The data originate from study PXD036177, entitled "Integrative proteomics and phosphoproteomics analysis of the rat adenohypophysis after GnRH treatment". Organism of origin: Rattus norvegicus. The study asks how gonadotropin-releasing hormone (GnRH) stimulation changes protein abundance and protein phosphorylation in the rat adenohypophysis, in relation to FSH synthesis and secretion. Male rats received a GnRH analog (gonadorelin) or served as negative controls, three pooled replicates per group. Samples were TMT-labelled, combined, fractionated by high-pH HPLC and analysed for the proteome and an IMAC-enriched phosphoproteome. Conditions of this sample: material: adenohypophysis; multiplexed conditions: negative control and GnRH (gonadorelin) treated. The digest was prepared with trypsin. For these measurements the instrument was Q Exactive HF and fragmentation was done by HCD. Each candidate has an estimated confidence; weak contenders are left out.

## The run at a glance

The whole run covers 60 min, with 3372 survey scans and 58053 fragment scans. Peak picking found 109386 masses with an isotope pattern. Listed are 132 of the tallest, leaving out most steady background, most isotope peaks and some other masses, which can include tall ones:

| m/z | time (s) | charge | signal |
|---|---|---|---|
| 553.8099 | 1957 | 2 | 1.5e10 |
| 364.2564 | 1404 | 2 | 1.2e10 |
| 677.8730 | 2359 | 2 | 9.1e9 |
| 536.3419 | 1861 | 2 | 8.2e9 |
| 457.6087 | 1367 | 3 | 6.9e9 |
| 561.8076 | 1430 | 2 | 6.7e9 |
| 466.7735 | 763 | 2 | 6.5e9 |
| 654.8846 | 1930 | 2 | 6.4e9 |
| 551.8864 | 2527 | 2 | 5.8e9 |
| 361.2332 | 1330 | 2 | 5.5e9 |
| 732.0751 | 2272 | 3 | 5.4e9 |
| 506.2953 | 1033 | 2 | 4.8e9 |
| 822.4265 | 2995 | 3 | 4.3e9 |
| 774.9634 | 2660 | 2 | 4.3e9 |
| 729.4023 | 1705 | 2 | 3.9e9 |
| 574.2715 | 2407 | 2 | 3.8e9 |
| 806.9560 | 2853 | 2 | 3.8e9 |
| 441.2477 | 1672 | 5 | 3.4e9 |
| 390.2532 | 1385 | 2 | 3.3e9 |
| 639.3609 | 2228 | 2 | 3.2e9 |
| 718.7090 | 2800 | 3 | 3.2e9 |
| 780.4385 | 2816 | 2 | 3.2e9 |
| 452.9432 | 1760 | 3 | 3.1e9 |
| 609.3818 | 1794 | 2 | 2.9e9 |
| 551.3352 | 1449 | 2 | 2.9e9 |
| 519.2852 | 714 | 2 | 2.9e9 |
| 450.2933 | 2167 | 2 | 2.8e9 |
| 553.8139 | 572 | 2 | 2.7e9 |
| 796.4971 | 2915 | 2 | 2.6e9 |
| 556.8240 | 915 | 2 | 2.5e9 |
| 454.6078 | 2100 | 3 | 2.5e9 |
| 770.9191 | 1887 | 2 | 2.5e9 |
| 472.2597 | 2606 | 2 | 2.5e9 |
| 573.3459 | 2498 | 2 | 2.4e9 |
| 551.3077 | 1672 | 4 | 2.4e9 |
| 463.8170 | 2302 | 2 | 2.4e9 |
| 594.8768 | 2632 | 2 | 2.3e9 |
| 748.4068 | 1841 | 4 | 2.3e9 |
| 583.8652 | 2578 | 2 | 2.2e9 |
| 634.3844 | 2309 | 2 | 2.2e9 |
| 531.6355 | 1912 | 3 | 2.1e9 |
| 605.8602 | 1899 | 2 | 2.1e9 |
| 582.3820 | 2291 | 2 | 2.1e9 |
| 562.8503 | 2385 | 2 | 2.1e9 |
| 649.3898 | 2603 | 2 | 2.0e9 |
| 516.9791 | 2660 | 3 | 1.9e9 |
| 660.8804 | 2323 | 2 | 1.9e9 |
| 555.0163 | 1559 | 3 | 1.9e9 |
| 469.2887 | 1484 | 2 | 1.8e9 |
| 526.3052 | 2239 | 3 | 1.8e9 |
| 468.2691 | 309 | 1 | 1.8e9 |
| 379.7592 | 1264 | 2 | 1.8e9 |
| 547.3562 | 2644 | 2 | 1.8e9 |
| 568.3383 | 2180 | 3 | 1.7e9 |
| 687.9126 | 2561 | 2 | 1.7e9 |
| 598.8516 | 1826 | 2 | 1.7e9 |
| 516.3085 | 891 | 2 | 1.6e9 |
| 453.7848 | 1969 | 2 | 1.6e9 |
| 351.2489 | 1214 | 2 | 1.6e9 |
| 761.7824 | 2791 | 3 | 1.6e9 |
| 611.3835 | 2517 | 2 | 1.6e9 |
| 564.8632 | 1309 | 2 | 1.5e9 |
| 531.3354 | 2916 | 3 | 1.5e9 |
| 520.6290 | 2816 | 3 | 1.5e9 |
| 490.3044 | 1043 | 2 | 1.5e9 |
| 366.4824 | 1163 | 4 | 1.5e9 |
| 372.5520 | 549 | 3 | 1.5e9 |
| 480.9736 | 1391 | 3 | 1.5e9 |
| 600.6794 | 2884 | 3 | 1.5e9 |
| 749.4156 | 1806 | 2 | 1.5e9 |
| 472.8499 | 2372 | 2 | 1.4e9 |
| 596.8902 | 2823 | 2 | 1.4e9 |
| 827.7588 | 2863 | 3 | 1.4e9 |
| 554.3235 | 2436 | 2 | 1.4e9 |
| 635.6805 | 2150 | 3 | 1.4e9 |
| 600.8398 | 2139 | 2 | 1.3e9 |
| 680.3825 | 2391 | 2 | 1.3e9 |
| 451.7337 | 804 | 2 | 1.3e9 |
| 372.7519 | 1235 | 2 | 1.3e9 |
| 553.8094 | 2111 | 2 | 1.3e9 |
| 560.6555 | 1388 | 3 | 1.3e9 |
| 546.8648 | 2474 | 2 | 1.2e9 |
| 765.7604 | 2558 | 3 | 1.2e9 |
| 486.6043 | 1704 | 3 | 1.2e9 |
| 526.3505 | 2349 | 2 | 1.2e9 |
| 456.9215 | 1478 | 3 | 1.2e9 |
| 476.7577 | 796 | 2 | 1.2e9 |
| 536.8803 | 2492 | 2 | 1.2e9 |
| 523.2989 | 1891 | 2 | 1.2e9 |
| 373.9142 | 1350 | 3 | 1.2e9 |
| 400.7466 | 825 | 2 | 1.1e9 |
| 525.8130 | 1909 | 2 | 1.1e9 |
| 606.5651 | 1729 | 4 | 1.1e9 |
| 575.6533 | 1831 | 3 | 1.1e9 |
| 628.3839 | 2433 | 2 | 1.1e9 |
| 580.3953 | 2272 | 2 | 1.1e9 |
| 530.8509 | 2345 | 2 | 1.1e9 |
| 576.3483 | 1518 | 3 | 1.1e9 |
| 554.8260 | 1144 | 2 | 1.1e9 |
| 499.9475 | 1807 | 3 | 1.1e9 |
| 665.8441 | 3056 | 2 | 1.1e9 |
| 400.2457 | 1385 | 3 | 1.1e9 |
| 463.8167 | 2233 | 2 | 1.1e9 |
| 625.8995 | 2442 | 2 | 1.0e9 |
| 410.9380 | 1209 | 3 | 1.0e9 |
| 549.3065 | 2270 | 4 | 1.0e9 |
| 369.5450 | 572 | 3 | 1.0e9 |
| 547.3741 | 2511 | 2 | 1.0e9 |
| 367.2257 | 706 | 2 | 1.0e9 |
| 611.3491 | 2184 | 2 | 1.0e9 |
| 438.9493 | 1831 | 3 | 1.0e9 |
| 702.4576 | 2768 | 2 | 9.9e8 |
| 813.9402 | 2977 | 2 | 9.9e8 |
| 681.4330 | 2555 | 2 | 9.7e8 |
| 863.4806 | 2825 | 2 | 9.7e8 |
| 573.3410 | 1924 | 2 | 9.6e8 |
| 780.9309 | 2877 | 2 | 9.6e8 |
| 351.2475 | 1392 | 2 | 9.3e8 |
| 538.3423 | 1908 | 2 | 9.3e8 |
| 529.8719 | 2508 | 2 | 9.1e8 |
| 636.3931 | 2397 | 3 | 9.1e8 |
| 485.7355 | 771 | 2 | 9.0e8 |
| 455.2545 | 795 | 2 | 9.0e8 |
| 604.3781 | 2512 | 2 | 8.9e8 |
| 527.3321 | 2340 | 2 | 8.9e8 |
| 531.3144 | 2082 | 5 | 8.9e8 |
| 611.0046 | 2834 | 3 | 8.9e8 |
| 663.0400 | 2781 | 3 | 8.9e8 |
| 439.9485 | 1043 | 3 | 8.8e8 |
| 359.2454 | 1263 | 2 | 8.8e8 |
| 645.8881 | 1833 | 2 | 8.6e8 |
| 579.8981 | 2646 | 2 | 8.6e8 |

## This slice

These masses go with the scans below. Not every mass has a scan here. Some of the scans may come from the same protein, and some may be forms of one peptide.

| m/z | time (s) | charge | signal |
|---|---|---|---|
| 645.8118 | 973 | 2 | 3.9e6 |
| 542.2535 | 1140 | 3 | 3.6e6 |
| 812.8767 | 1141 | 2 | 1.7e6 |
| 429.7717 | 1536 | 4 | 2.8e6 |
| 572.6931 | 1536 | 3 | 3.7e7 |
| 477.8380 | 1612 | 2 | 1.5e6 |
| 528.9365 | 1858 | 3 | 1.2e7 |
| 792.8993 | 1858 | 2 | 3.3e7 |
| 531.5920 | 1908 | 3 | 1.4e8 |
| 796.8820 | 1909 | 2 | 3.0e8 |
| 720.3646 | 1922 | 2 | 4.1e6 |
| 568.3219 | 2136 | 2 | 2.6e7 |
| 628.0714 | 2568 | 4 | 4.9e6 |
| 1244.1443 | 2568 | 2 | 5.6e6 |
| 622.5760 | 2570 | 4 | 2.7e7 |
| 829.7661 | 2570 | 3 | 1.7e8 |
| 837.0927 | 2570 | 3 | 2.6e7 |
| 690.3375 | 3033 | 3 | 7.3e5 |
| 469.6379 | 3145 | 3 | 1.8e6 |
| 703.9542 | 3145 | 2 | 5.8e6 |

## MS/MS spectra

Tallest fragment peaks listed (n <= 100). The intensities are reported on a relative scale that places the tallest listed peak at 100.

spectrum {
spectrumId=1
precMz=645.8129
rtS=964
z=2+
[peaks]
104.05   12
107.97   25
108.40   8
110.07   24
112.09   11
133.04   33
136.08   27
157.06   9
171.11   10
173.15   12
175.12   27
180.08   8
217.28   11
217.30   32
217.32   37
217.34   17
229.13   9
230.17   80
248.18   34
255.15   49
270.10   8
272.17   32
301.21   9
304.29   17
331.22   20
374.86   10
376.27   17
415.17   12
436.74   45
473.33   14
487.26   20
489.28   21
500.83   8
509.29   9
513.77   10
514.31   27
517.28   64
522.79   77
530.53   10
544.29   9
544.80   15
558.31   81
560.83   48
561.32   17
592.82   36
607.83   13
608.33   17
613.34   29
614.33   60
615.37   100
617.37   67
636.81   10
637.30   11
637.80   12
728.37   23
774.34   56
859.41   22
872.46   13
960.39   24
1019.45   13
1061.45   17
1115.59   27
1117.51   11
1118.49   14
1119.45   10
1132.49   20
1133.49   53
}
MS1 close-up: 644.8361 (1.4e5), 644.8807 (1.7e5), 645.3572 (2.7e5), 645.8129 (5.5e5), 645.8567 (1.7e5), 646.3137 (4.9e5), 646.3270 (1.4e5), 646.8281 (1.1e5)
Peak labels: 104.05 (immonium M), 112.09 (immonium R-NH3), 133.04 (immonium C(cam)), 175.12 (y1), 230.17 (intact tag), 255.15 (y2-NH3), 272.17 (y2), 331.22 (b1), 415.17 (y3-NH3), 489.28 (a3), 517.28 (b3), 614.33 (b4), 636.81 (parent-H2O++), 637.30 (parent-NH3++), 637.80 (parent-NH3++ isotope), 728.37 (b5), 774.34 (y6), 859.41 (b6), 960.39 (y8), 1019.45 (b7)
Peptide: (tmt)-TGEPNMC(cam)PR, 99%

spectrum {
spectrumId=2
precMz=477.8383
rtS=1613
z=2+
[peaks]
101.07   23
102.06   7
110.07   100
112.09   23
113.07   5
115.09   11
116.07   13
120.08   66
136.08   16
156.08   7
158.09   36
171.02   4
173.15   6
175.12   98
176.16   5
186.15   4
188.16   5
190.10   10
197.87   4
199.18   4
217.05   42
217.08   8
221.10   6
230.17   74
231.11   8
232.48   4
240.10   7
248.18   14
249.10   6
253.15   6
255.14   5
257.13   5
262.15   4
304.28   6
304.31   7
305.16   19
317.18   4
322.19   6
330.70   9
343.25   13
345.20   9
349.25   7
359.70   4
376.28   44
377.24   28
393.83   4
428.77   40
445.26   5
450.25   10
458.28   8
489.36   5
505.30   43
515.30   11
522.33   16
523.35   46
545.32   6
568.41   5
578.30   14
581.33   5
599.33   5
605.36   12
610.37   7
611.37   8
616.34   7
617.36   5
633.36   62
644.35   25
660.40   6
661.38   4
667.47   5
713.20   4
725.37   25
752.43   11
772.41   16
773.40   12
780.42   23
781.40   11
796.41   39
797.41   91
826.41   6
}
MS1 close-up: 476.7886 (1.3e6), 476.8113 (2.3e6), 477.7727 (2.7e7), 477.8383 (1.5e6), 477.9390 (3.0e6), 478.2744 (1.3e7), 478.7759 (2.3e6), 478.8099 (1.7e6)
Peak labels: -
Peptide: unidentified

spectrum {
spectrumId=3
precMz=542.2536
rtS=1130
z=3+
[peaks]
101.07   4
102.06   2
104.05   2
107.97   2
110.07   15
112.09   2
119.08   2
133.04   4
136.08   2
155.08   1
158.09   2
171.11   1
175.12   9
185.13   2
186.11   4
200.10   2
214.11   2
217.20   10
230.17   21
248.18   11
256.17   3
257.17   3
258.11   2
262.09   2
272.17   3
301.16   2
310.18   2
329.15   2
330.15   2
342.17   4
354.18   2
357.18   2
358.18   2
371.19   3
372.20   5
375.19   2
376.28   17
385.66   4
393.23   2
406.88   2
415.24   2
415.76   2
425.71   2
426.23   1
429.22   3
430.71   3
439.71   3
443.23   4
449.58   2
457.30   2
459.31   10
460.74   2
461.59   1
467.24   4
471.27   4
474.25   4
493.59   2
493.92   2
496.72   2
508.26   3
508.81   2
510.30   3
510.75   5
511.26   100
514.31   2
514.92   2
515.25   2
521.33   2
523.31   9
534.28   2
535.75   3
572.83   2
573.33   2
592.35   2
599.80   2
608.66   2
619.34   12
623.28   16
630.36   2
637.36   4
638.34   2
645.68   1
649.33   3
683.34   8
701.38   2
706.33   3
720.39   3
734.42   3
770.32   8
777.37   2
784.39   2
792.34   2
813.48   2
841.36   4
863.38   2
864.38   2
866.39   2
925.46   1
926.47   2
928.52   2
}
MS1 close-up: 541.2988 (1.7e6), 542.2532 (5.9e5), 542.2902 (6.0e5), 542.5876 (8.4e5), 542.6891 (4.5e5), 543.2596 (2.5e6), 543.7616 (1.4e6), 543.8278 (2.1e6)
Peak labels: 104.05 (immonium M), 133.04 (immonium C(cam)), 136.08 (immonium Y), 230.17 (intact tag), 310.18 (y3-CH4SO++), 342.17 (y3++), 376.28 (y1), 393.23 (b1), 459.31 (y2-CH4SO), 508.26 (b2), 523.31 (y2), 619.34 (y3-CH4SO), 623.28 (b3), 683.34 (y3), 706.33 (b4-CH4SO), 720.39 (y4-CH4SO), 770.32 (b4), 784.39 (y4), 841.36 (b5)
Peptide: (tmt)-YDDM(ox)ATC(cam)M(ox)K(tmt), 99%

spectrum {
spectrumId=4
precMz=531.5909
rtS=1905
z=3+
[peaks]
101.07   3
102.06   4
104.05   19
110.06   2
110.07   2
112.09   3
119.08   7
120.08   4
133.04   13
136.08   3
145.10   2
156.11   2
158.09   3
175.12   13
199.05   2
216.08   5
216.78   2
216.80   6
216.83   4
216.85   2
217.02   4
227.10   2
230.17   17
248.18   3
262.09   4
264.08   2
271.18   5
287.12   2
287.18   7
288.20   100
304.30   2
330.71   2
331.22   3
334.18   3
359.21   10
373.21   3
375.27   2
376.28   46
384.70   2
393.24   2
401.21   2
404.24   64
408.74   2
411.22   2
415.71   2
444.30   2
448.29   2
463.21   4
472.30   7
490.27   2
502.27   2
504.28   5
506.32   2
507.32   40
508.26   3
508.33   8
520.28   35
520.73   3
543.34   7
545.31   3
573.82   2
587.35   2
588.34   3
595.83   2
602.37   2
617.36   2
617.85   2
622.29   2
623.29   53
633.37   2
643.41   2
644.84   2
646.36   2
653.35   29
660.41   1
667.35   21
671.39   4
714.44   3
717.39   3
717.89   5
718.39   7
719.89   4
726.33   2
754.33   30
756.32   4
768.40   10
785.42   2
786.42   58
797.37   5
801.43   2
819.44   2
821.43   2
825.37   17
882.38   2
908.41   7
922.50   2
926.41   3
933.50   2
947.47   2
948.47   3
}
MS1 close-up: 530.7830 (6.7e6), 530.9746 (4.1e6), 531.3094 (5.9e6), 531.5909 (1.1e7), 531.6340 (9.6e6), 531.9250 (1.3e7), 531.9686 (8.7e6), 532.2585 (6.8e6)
Relative to scan 3, this peptide measures about 31.99 Da lighter. Recurring here: scan 3's b1, b2, b3 and y1.
Peak labels: 104.05 (immonium M), 133.04 (immonium C(cam)), 136.08 (immonium Y), 230.17 (intact tag), 334.18 (y3++), 376.28 (y1), 384.70 (y4++), 393.24 (b1), 411.22 (y5-H2O++), 507.32 (y2), 508.26 (b2), 623.29 (b3), 667.35 (y3), 726.33 (a4), 754.33 (b4), 768.40 (y4), 797.37 (a5), 821.43 (y5-H2O), 825.37 (b5), 908.41 (b6-H2O), 926.41 (b6)
Peptide: (tmt)-YDDMATC(cam)MK(tmt), 99%

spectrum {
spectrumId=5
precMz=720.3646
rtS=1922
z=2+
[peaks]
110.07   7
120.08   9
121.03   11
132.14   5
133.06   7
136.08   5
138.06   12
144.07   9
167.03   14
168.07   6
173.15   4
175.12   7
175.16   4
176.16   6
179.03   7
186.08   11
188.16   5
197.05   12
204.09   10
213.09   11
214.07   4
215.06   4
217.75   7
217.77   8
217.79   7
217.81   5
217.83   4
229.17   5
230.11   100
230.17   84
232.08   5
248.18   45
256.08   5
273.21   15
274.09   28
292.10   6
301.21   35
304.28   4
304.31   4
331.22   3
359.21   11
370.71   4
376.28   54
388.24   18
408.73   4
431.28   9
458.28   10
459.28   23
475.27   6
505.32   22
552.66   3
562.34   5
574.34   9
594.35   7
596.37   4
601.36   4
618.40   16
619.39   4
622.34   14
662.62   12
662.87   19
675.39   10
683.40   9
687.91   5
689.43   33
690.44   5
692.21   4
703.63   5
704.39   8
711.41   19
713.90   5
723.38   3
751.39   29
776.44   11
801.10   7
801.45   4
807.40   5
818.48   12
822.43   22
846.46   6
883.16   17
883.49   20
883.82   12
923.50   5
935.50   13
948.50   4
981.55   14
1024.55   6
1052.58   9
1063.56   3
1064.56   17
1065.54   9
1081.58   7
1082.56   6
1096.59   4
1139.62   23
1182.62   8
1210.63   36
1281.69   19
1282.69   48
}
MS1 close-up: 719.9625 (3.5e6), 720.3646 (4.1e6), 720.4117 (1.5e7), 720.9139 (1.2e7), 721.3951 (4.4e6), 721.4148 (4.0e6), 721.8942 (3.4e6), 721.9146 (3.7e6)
Peak labels: 120.08 (immonium F), 133.06 (y1), 213.09 (y2-NH3), 230.11 (y2), 230.17 (intact tag), 273.21 (a1), 301.21 (b1), 388.24 (b2), 475.27 (b3), 574.34 (b4), 675.39 (b5), 776.44 (b6), 923.50 (b7), 1024.55 (b8), 1063.56 (b9-H2O), 1081.58 (b9), 1182.62 (a10), 1210.63 (b10)
Peptide: (tmt)-ASSVTTFTGEPN, 99%

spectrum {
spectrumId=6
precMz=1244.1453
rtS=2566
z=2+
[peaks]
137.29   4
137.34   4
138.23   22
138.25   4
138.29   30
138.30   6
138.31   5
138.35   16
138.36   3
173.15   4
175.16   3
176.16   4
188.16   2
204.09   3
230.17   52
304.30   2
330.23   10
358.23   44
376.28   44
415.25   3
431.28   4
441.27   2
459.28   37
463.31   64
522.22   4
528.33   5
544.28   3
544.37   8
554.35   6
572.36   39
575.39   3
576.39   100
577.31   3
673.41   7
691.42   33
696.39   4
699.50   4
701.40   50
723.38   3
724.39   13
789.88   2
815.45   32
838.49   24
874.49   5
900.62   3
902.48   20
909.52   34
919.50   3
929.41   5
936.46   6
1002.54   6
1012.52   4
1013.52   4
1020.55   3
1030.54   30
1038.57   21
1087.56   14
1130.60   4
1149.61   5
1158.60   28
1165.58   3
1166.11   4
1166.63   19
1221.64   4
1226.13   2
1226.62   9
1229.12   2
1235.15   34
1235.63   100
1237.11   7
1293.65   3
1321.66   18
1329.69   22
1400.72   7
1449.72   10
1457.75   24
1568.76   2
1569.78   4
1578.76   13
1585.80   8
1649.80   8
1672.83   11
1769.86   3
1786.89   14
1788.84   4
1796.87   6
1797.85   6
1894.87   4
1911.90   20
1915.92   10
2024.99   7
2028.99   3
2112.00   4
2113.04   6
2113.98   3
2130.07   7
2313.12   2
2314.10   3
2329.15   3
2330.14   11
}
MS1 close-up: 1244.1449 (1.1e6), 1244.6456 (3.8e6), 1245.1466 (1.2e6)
Peak labels: 230.17 (intact tag), 330.23 (a1), 358.23 (b1), 376.28 (y1), 431.28 (a2), 441.27 (b2-H2O), 459.28 (b2), 463.31 (y2), 544.37 (a3), 554.35 (b3-H2O), 572.36 (b3), 576.39 (y3), 673.41 (y4-H2O), 691.42 (y4), 701.40 (b4), 815.45 (b5), 838.49 (y5), 874.49 (a6), 902.48 (b6), 909.52 (y6), 1002.54 (a7), 1030.54 (b7), 1038.57 (y7), 1087.56 (b8), 1130.60 (a9), 1149.61 (y8-NH3), 1158.60 (b9), 1166.63 (y8), 1235.15 (parent-H2O++), 1235.63 (parent-NH3++), 1321.66 (b10), 1329.69 (y9), 1400.72 (y10), 1449.72 (b11), 1457.75 (y11), 1578.76 (b12), 1585.80 (y12), 1649.80 (b13), 1672.83 (y13), 1769.86 (y14-NH3), 1786.89 (y14), 1796.87 (b14), 1894.87 (b15-NH3), 1911.90 (b15), 1915.92 (y15), 2024.99 (b16), 2028.99 (y16), 2112.00 (b17), 2113.04 (y17-NH3), 2130.07 (y17)
Peptide: (tmt)-QTIENSQGAYQEAFDISK(tmt), 99%

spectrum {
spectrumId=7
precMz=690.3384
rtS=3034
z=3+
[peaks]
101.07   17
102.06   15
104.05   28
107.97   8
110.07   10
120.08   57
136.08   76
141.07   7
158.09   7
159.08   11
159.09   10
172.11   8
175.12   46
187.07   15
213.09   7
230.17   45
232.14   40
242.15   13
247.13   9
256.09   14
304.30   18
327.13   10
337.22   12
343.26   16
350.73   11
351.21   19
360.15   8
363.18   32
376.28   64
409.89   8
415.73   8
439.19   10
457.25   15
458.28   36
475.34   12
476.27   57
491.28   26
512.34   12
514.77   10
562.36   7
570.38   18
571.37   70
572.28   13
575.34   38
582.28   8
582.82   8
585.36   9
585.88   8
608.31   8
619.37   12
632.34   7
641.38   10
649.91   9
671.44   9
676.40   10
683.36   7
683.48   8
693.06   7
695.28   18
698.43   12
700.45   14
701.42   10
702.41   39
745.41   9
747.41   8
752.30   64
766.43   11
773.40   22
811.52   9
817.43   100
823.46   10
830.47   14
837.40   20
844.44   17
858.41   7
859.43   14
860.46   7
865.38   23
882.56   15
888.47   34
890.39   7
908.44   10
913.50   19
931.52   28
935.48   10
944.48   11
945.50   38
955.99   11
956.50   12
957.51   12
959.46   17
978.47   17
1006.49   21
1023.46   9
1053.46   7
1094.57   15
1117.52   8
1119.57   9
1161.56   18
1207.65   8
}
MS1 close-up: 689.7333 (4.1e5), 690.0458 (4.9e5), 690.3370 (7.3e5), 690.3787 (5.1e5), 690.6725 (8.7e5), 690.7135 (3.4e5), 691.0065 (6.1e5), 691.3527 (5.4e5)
Peak labels: 104.05 (immonium M), 158.09 (y1-NH3), 175.12 (y1), 230.17 (intact tag), 232.14 (y2), 343.26 (b1), 363.18 (y3), 458.28 (b2), 476.27 (y4), 571.37 (b3), 575.34 (y5), 702.41 (b4), 773.40 (y7-CH4SO), 817.43 (b5), 837.40 (y7), 844.44 (y8-CH4SO), 888.47 (b6), 908.44 (y8), 945.50 (b7), 959.46 (y9-CH4SO), 1023.46 (y9), 1161.56 (b9)
Peptide: (tmt)-LDLMDAGTDAM(ox)DVLMGR, 99%

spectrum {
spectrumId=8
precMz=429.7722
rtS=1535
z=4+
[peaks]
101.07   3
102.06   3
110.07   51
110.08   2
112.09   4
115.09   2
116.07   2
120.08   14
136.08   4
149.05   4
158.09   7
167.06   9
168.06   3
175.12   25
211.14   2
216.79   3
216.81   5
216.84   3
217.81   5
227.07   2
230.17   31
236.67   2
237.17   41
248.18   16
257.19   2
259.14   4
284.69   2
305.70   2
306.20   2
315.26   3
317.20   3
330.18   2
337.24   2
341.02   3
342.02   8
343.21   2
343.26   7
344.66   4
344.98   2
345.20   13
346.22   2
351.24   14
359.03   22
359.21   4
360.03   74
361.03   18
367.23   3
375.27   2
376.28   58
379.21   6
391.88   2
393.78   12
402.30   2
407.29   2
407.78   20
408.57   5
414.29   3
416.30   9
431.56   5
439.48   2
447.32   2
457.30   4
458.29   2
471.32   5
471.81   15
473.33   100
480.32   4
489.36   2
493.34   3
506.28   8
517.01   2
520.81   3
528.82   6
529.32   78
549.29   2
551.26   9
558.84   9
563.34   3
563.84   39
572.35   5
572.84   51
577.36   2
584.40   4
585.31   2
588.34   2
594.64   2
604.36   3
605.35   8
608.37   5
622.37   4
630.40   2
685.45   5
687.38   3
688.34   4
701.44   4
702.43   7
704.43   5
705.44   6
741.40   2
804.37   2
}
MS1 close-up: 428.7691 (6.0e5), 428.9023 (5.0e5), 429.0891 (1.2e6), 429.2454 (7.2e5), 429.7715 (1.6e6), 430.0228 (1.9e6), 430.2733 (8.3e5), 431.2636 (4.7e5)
Peak labels: 101.07 (immonium Q), 230.17 (intact tag), 237.17 (y2++), 351.24 (b2++), 376.28 (y1), 407.78 (b3++), 471.81 (b4++), 473.33 (y2), 520.81 (b5-NH3++), 529.32 (b5++), 563.84 (b6-H2O++), 572.84 (b6++), 622.37 (b7++)
Peptide: (tmt)-K(tmt)NIQDSVPK(tmt), 99%

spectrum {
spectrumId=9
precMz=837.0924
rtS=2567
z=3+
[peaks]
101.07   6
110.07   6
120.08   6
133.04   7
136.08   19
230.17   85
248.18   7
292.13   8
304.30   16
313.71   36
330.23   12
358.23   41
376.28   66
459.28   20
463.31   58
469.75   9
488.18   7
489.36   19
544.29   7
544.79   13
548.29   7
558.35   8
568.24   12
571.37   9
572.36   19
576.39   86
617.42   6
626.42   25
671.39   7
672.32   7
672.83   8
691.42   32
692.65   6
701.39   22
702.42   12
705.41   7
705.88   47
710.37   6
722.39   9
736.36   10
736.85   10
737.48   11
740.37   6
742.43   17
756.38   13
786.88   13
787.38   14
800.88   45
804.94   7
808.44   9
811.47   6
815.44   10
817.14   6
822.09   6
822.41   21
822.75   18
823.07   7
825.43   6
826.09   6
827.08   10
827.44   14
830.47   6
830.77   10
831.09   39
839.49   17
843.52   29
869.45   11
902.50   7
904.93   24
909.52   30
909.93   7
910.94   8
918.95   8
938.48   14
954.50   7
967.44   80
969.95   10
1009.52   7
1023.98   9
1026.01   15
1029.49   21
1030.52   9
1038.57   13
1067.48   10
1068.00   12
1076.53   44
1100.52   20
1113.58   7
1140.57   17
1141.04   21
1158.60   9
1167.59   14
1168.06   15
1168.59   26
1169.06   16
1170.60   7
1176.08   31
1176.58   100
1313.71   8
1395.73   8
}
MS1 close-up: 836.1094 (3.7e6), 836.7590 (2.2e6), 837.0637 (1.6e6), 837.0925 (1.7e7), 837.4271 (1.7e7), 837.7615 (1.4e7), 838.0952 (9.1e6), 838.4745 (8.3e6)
Against scan 6, the neutral mass is about 21.98 Da heavier. Shared peaks include scan 6's b5, b7, b9, y1, y2, y3, y4 and y6.
Peak labels: 101.07 (immonium Q), 120.08 (immonium F), 136.08 (immonium Y), 230.17 (intact tag), 292.13 (int. GAY), 330.23 (a1), 358.23 (b1), 376.28 (y1), 459.28 (b2), 463.31 (y2), 572.36 (b3), 576.39 (y3), 691.42 (y4), 701.39 (b4), 740.37 (y11++), 815.44 (b5), 831.09 (parent-H2O+++), 904.93 (y14++), 909.52 (y6), 1026.01 (y16++), 1030.52 (b7), 1068.00 (y17-NH3++), 1076.53 (y17++), 1140.57 (b9-H2O), 1158.60 (b9), 1170.60 (y8-H2O)
Peptide: (tmt)-QTIENSQGAYQEAFDISK(tmt) + a sodium ion in place of a proton (+21.982 Da) (site open), 90%

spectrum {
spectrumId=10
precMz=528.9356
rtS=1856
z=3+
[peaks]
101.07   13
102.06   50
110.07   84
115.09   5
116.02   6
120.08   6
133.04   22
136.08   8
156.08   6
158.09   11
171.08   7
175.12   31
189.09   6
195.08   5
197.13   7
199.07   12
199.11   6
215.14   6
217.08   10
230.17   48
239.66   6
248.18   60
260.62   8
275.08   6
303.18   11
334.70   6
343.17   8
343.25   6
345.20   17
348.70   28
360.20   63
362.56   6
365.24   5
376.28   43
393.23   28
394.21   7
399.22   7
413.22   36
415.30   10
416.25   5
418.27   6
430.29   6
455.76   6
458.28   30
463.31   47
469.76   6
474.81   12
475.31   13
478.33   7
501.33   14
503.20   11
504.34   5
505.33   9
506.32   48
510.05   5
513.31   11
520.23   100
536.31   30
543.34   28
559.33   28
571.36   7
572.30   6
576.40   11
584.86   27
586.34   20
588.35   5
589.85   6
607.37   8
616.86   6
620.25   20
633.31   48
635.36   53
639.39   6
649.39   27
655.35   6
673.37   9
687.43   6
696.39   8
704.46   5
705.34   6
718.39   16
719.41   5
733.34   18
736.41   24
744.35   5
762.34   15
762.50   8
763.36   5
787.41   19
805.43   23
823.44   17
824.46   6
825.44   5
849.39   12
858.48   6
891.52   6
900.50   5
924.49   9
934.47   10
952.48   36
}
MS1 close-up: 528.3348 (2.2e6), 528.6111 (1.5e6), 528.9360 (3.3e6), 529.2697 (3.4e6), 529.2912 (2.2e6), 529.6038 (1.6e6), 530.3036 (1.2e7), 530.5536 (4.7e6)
Peak labels: 102.06 (immonium E), 133.04 (immonium C(cam)), 136.08 (immonium Y), 158.09 (y1-NH3), 175.12 (y1), 230.17 (intact tag), 260.62 (y5++), 275.08 (int. C(cam)GG), 303.18 (y3), 343.17 (y4-NH3), 360.20 (y4), 365.24 (a1), 393.23 (b1), 478.33 (a2), 503.20 (y5-NH3), 506.32 (b2), 520.23 (y5), 607.37 (a3), 633.31 (y6), 635.36 (b3), 718.39 (b4-H2O), 736.41 (b4), 744.35 (y7-H2O), 805.43 (b5-H2O), 823.44 (b5), 849.39 (y8), 924.49 (a6), 934.47 (b6-H2O), 952.48 (b6)
Peptide: (tmt)-YIETSELC(cam)GGAR, 99%

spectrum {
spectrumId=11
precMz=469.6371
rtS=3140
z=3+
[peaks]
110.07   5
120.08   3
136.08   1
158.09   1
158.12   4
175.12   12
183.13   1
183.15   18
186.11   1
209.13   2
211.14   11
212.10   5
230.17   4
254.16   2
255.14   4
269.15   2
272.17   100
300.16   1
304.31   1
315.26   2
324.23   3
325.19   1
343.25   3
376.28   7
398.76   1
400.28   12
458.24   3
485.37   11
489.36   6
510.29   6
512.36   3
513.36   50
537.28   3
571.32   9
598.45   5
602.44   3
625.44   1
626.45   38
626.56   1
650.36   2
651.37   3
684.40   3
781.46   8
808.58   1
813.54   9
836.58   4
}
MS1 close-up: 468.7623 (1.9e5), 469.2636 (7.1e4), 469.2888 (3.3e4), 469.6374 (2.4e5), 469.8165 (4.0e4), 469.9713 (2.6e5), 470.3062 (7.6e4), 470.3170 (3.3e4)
Peak labels: 158.09 (y1-NH3), 175.12 (y1), 183.15 (int. IP-CO), 211.14 (int. IP), 230.17 (intact tag), 254.16 (y2-H2O), 255.14 (y2-NH3), 272.17 (y2), 300.16 (int. LAD), 315.26 (a1), 324.23 (int. LIP), 343.25 (b1), 400.28 (b2), 458.24 (y4), 485.37 (a3), 510.29 (int. PILAD), 513.36 (b3), 571.32 (y5), 598.45 (a4), 626.45 (b4), 684.40 (y6), 781.46 (y7), 808.58 (a6), 836.58 (b6)
Peptide: (tmt)-LGLIPILADPR, 99%

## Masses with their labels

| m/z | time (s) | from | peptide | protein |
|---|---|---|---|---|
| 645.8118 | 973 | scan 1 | (tmt)-TGEPNMC(cam)PR | Crip2 |
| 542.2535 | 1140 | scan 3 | (tmt)-YDDM(ox)ATC(cam)M(ox)K(tmt) | Ywhaq |
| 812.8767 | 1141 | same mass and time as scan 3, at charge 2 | (tmt)-YDDM(ox)ATC(cam)M(ox)K(tmt) | Ywhaq |
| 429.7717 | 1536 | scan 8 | (tmt)-K(tmt)NIQDSVPK(tmt) | Dnm1l |
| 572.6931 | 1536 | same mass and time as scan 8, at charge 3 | (tmt)-K(tmt)NIQDSVPK(tmt) | Dnm1l |
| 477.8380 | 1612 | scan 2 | unknown | - |
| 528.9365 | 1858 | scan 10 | (tmt)-YIETSELC(cam)GGAR | Dnm1l |
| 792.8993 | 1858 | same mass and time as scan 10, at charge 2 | (tmt)-YIETSELC(cam)GGAR | Dnm1l |
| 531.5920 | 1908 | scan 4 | (tmt)-YDDMATC(cam)MK(tmt) | Ywhaq |
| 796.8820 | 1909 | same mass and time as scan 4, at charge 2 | (tmt)-YDDMATC(cam)MK(tmt) | Ywhaq |
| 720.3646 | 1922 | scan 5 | (tmt)-ASSVTTFTGEPN | Crip2 |
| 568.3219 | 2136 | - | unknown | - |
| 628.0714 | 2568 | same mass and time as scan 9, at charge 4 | (tmt)-QTIENSQGAYQEAFDISK(tmt), carrying a sodium ion in place of a proton (+21.982 Da) at an undetermined site | Ywhaq |
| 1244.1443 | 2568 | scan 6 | (tmt)-QTIENSQGAYQEAFDISK(tmt) | Ywhaq |
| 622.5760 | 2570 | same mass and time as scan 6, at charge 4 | (tmt)-QTIENSQGAYQEAFDISK(tmt) | Ywhaq |
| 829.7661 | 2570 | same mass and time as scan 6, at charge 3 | (tmt)-QTIENSQGAYQEAFDISK(tmt) | Ywhaq |
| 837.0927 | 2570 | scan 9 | (tmt)-QTIENSQGAYQEAFDISK(tmt) and a sodium ion in place of a proton (+21.982 Da), position not fixed by the fragments | Ywhaq |
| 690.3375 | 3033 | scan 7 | (tmt)-LDLMDAGTDAM(ox)DVLMGR | Dnm1l |
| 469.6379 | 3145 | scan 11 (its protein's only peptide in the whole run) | (tmt)-LGLIPILADPR | Polr1c (rests on one peptide) |
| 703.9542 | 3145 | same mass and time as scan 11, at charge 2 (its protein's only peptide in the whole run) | (tmt)-LGLIPILADPR | Polr1c (rests on one peptide) |

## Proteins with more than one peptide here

- Scans 1 and 5: 2 peptides of Cysteine-rich protein 2 (Crip2, P36201). These scans cover residues 113-128 of its 208 residues.
- Scans 3, 4, 6 and 9: 2 peptides of 14-3-3 protein theta (Ywhaq, P68255). These scans cover residues 19-27 and 140-157 of its 245 residues.
- Scans 7, 8 and 10: 3 peptides of Dynamin-1-like protein (Dnm1l, O35303). These scans cover residues 230-246, 367-378 and 679-687 of its 755 residues.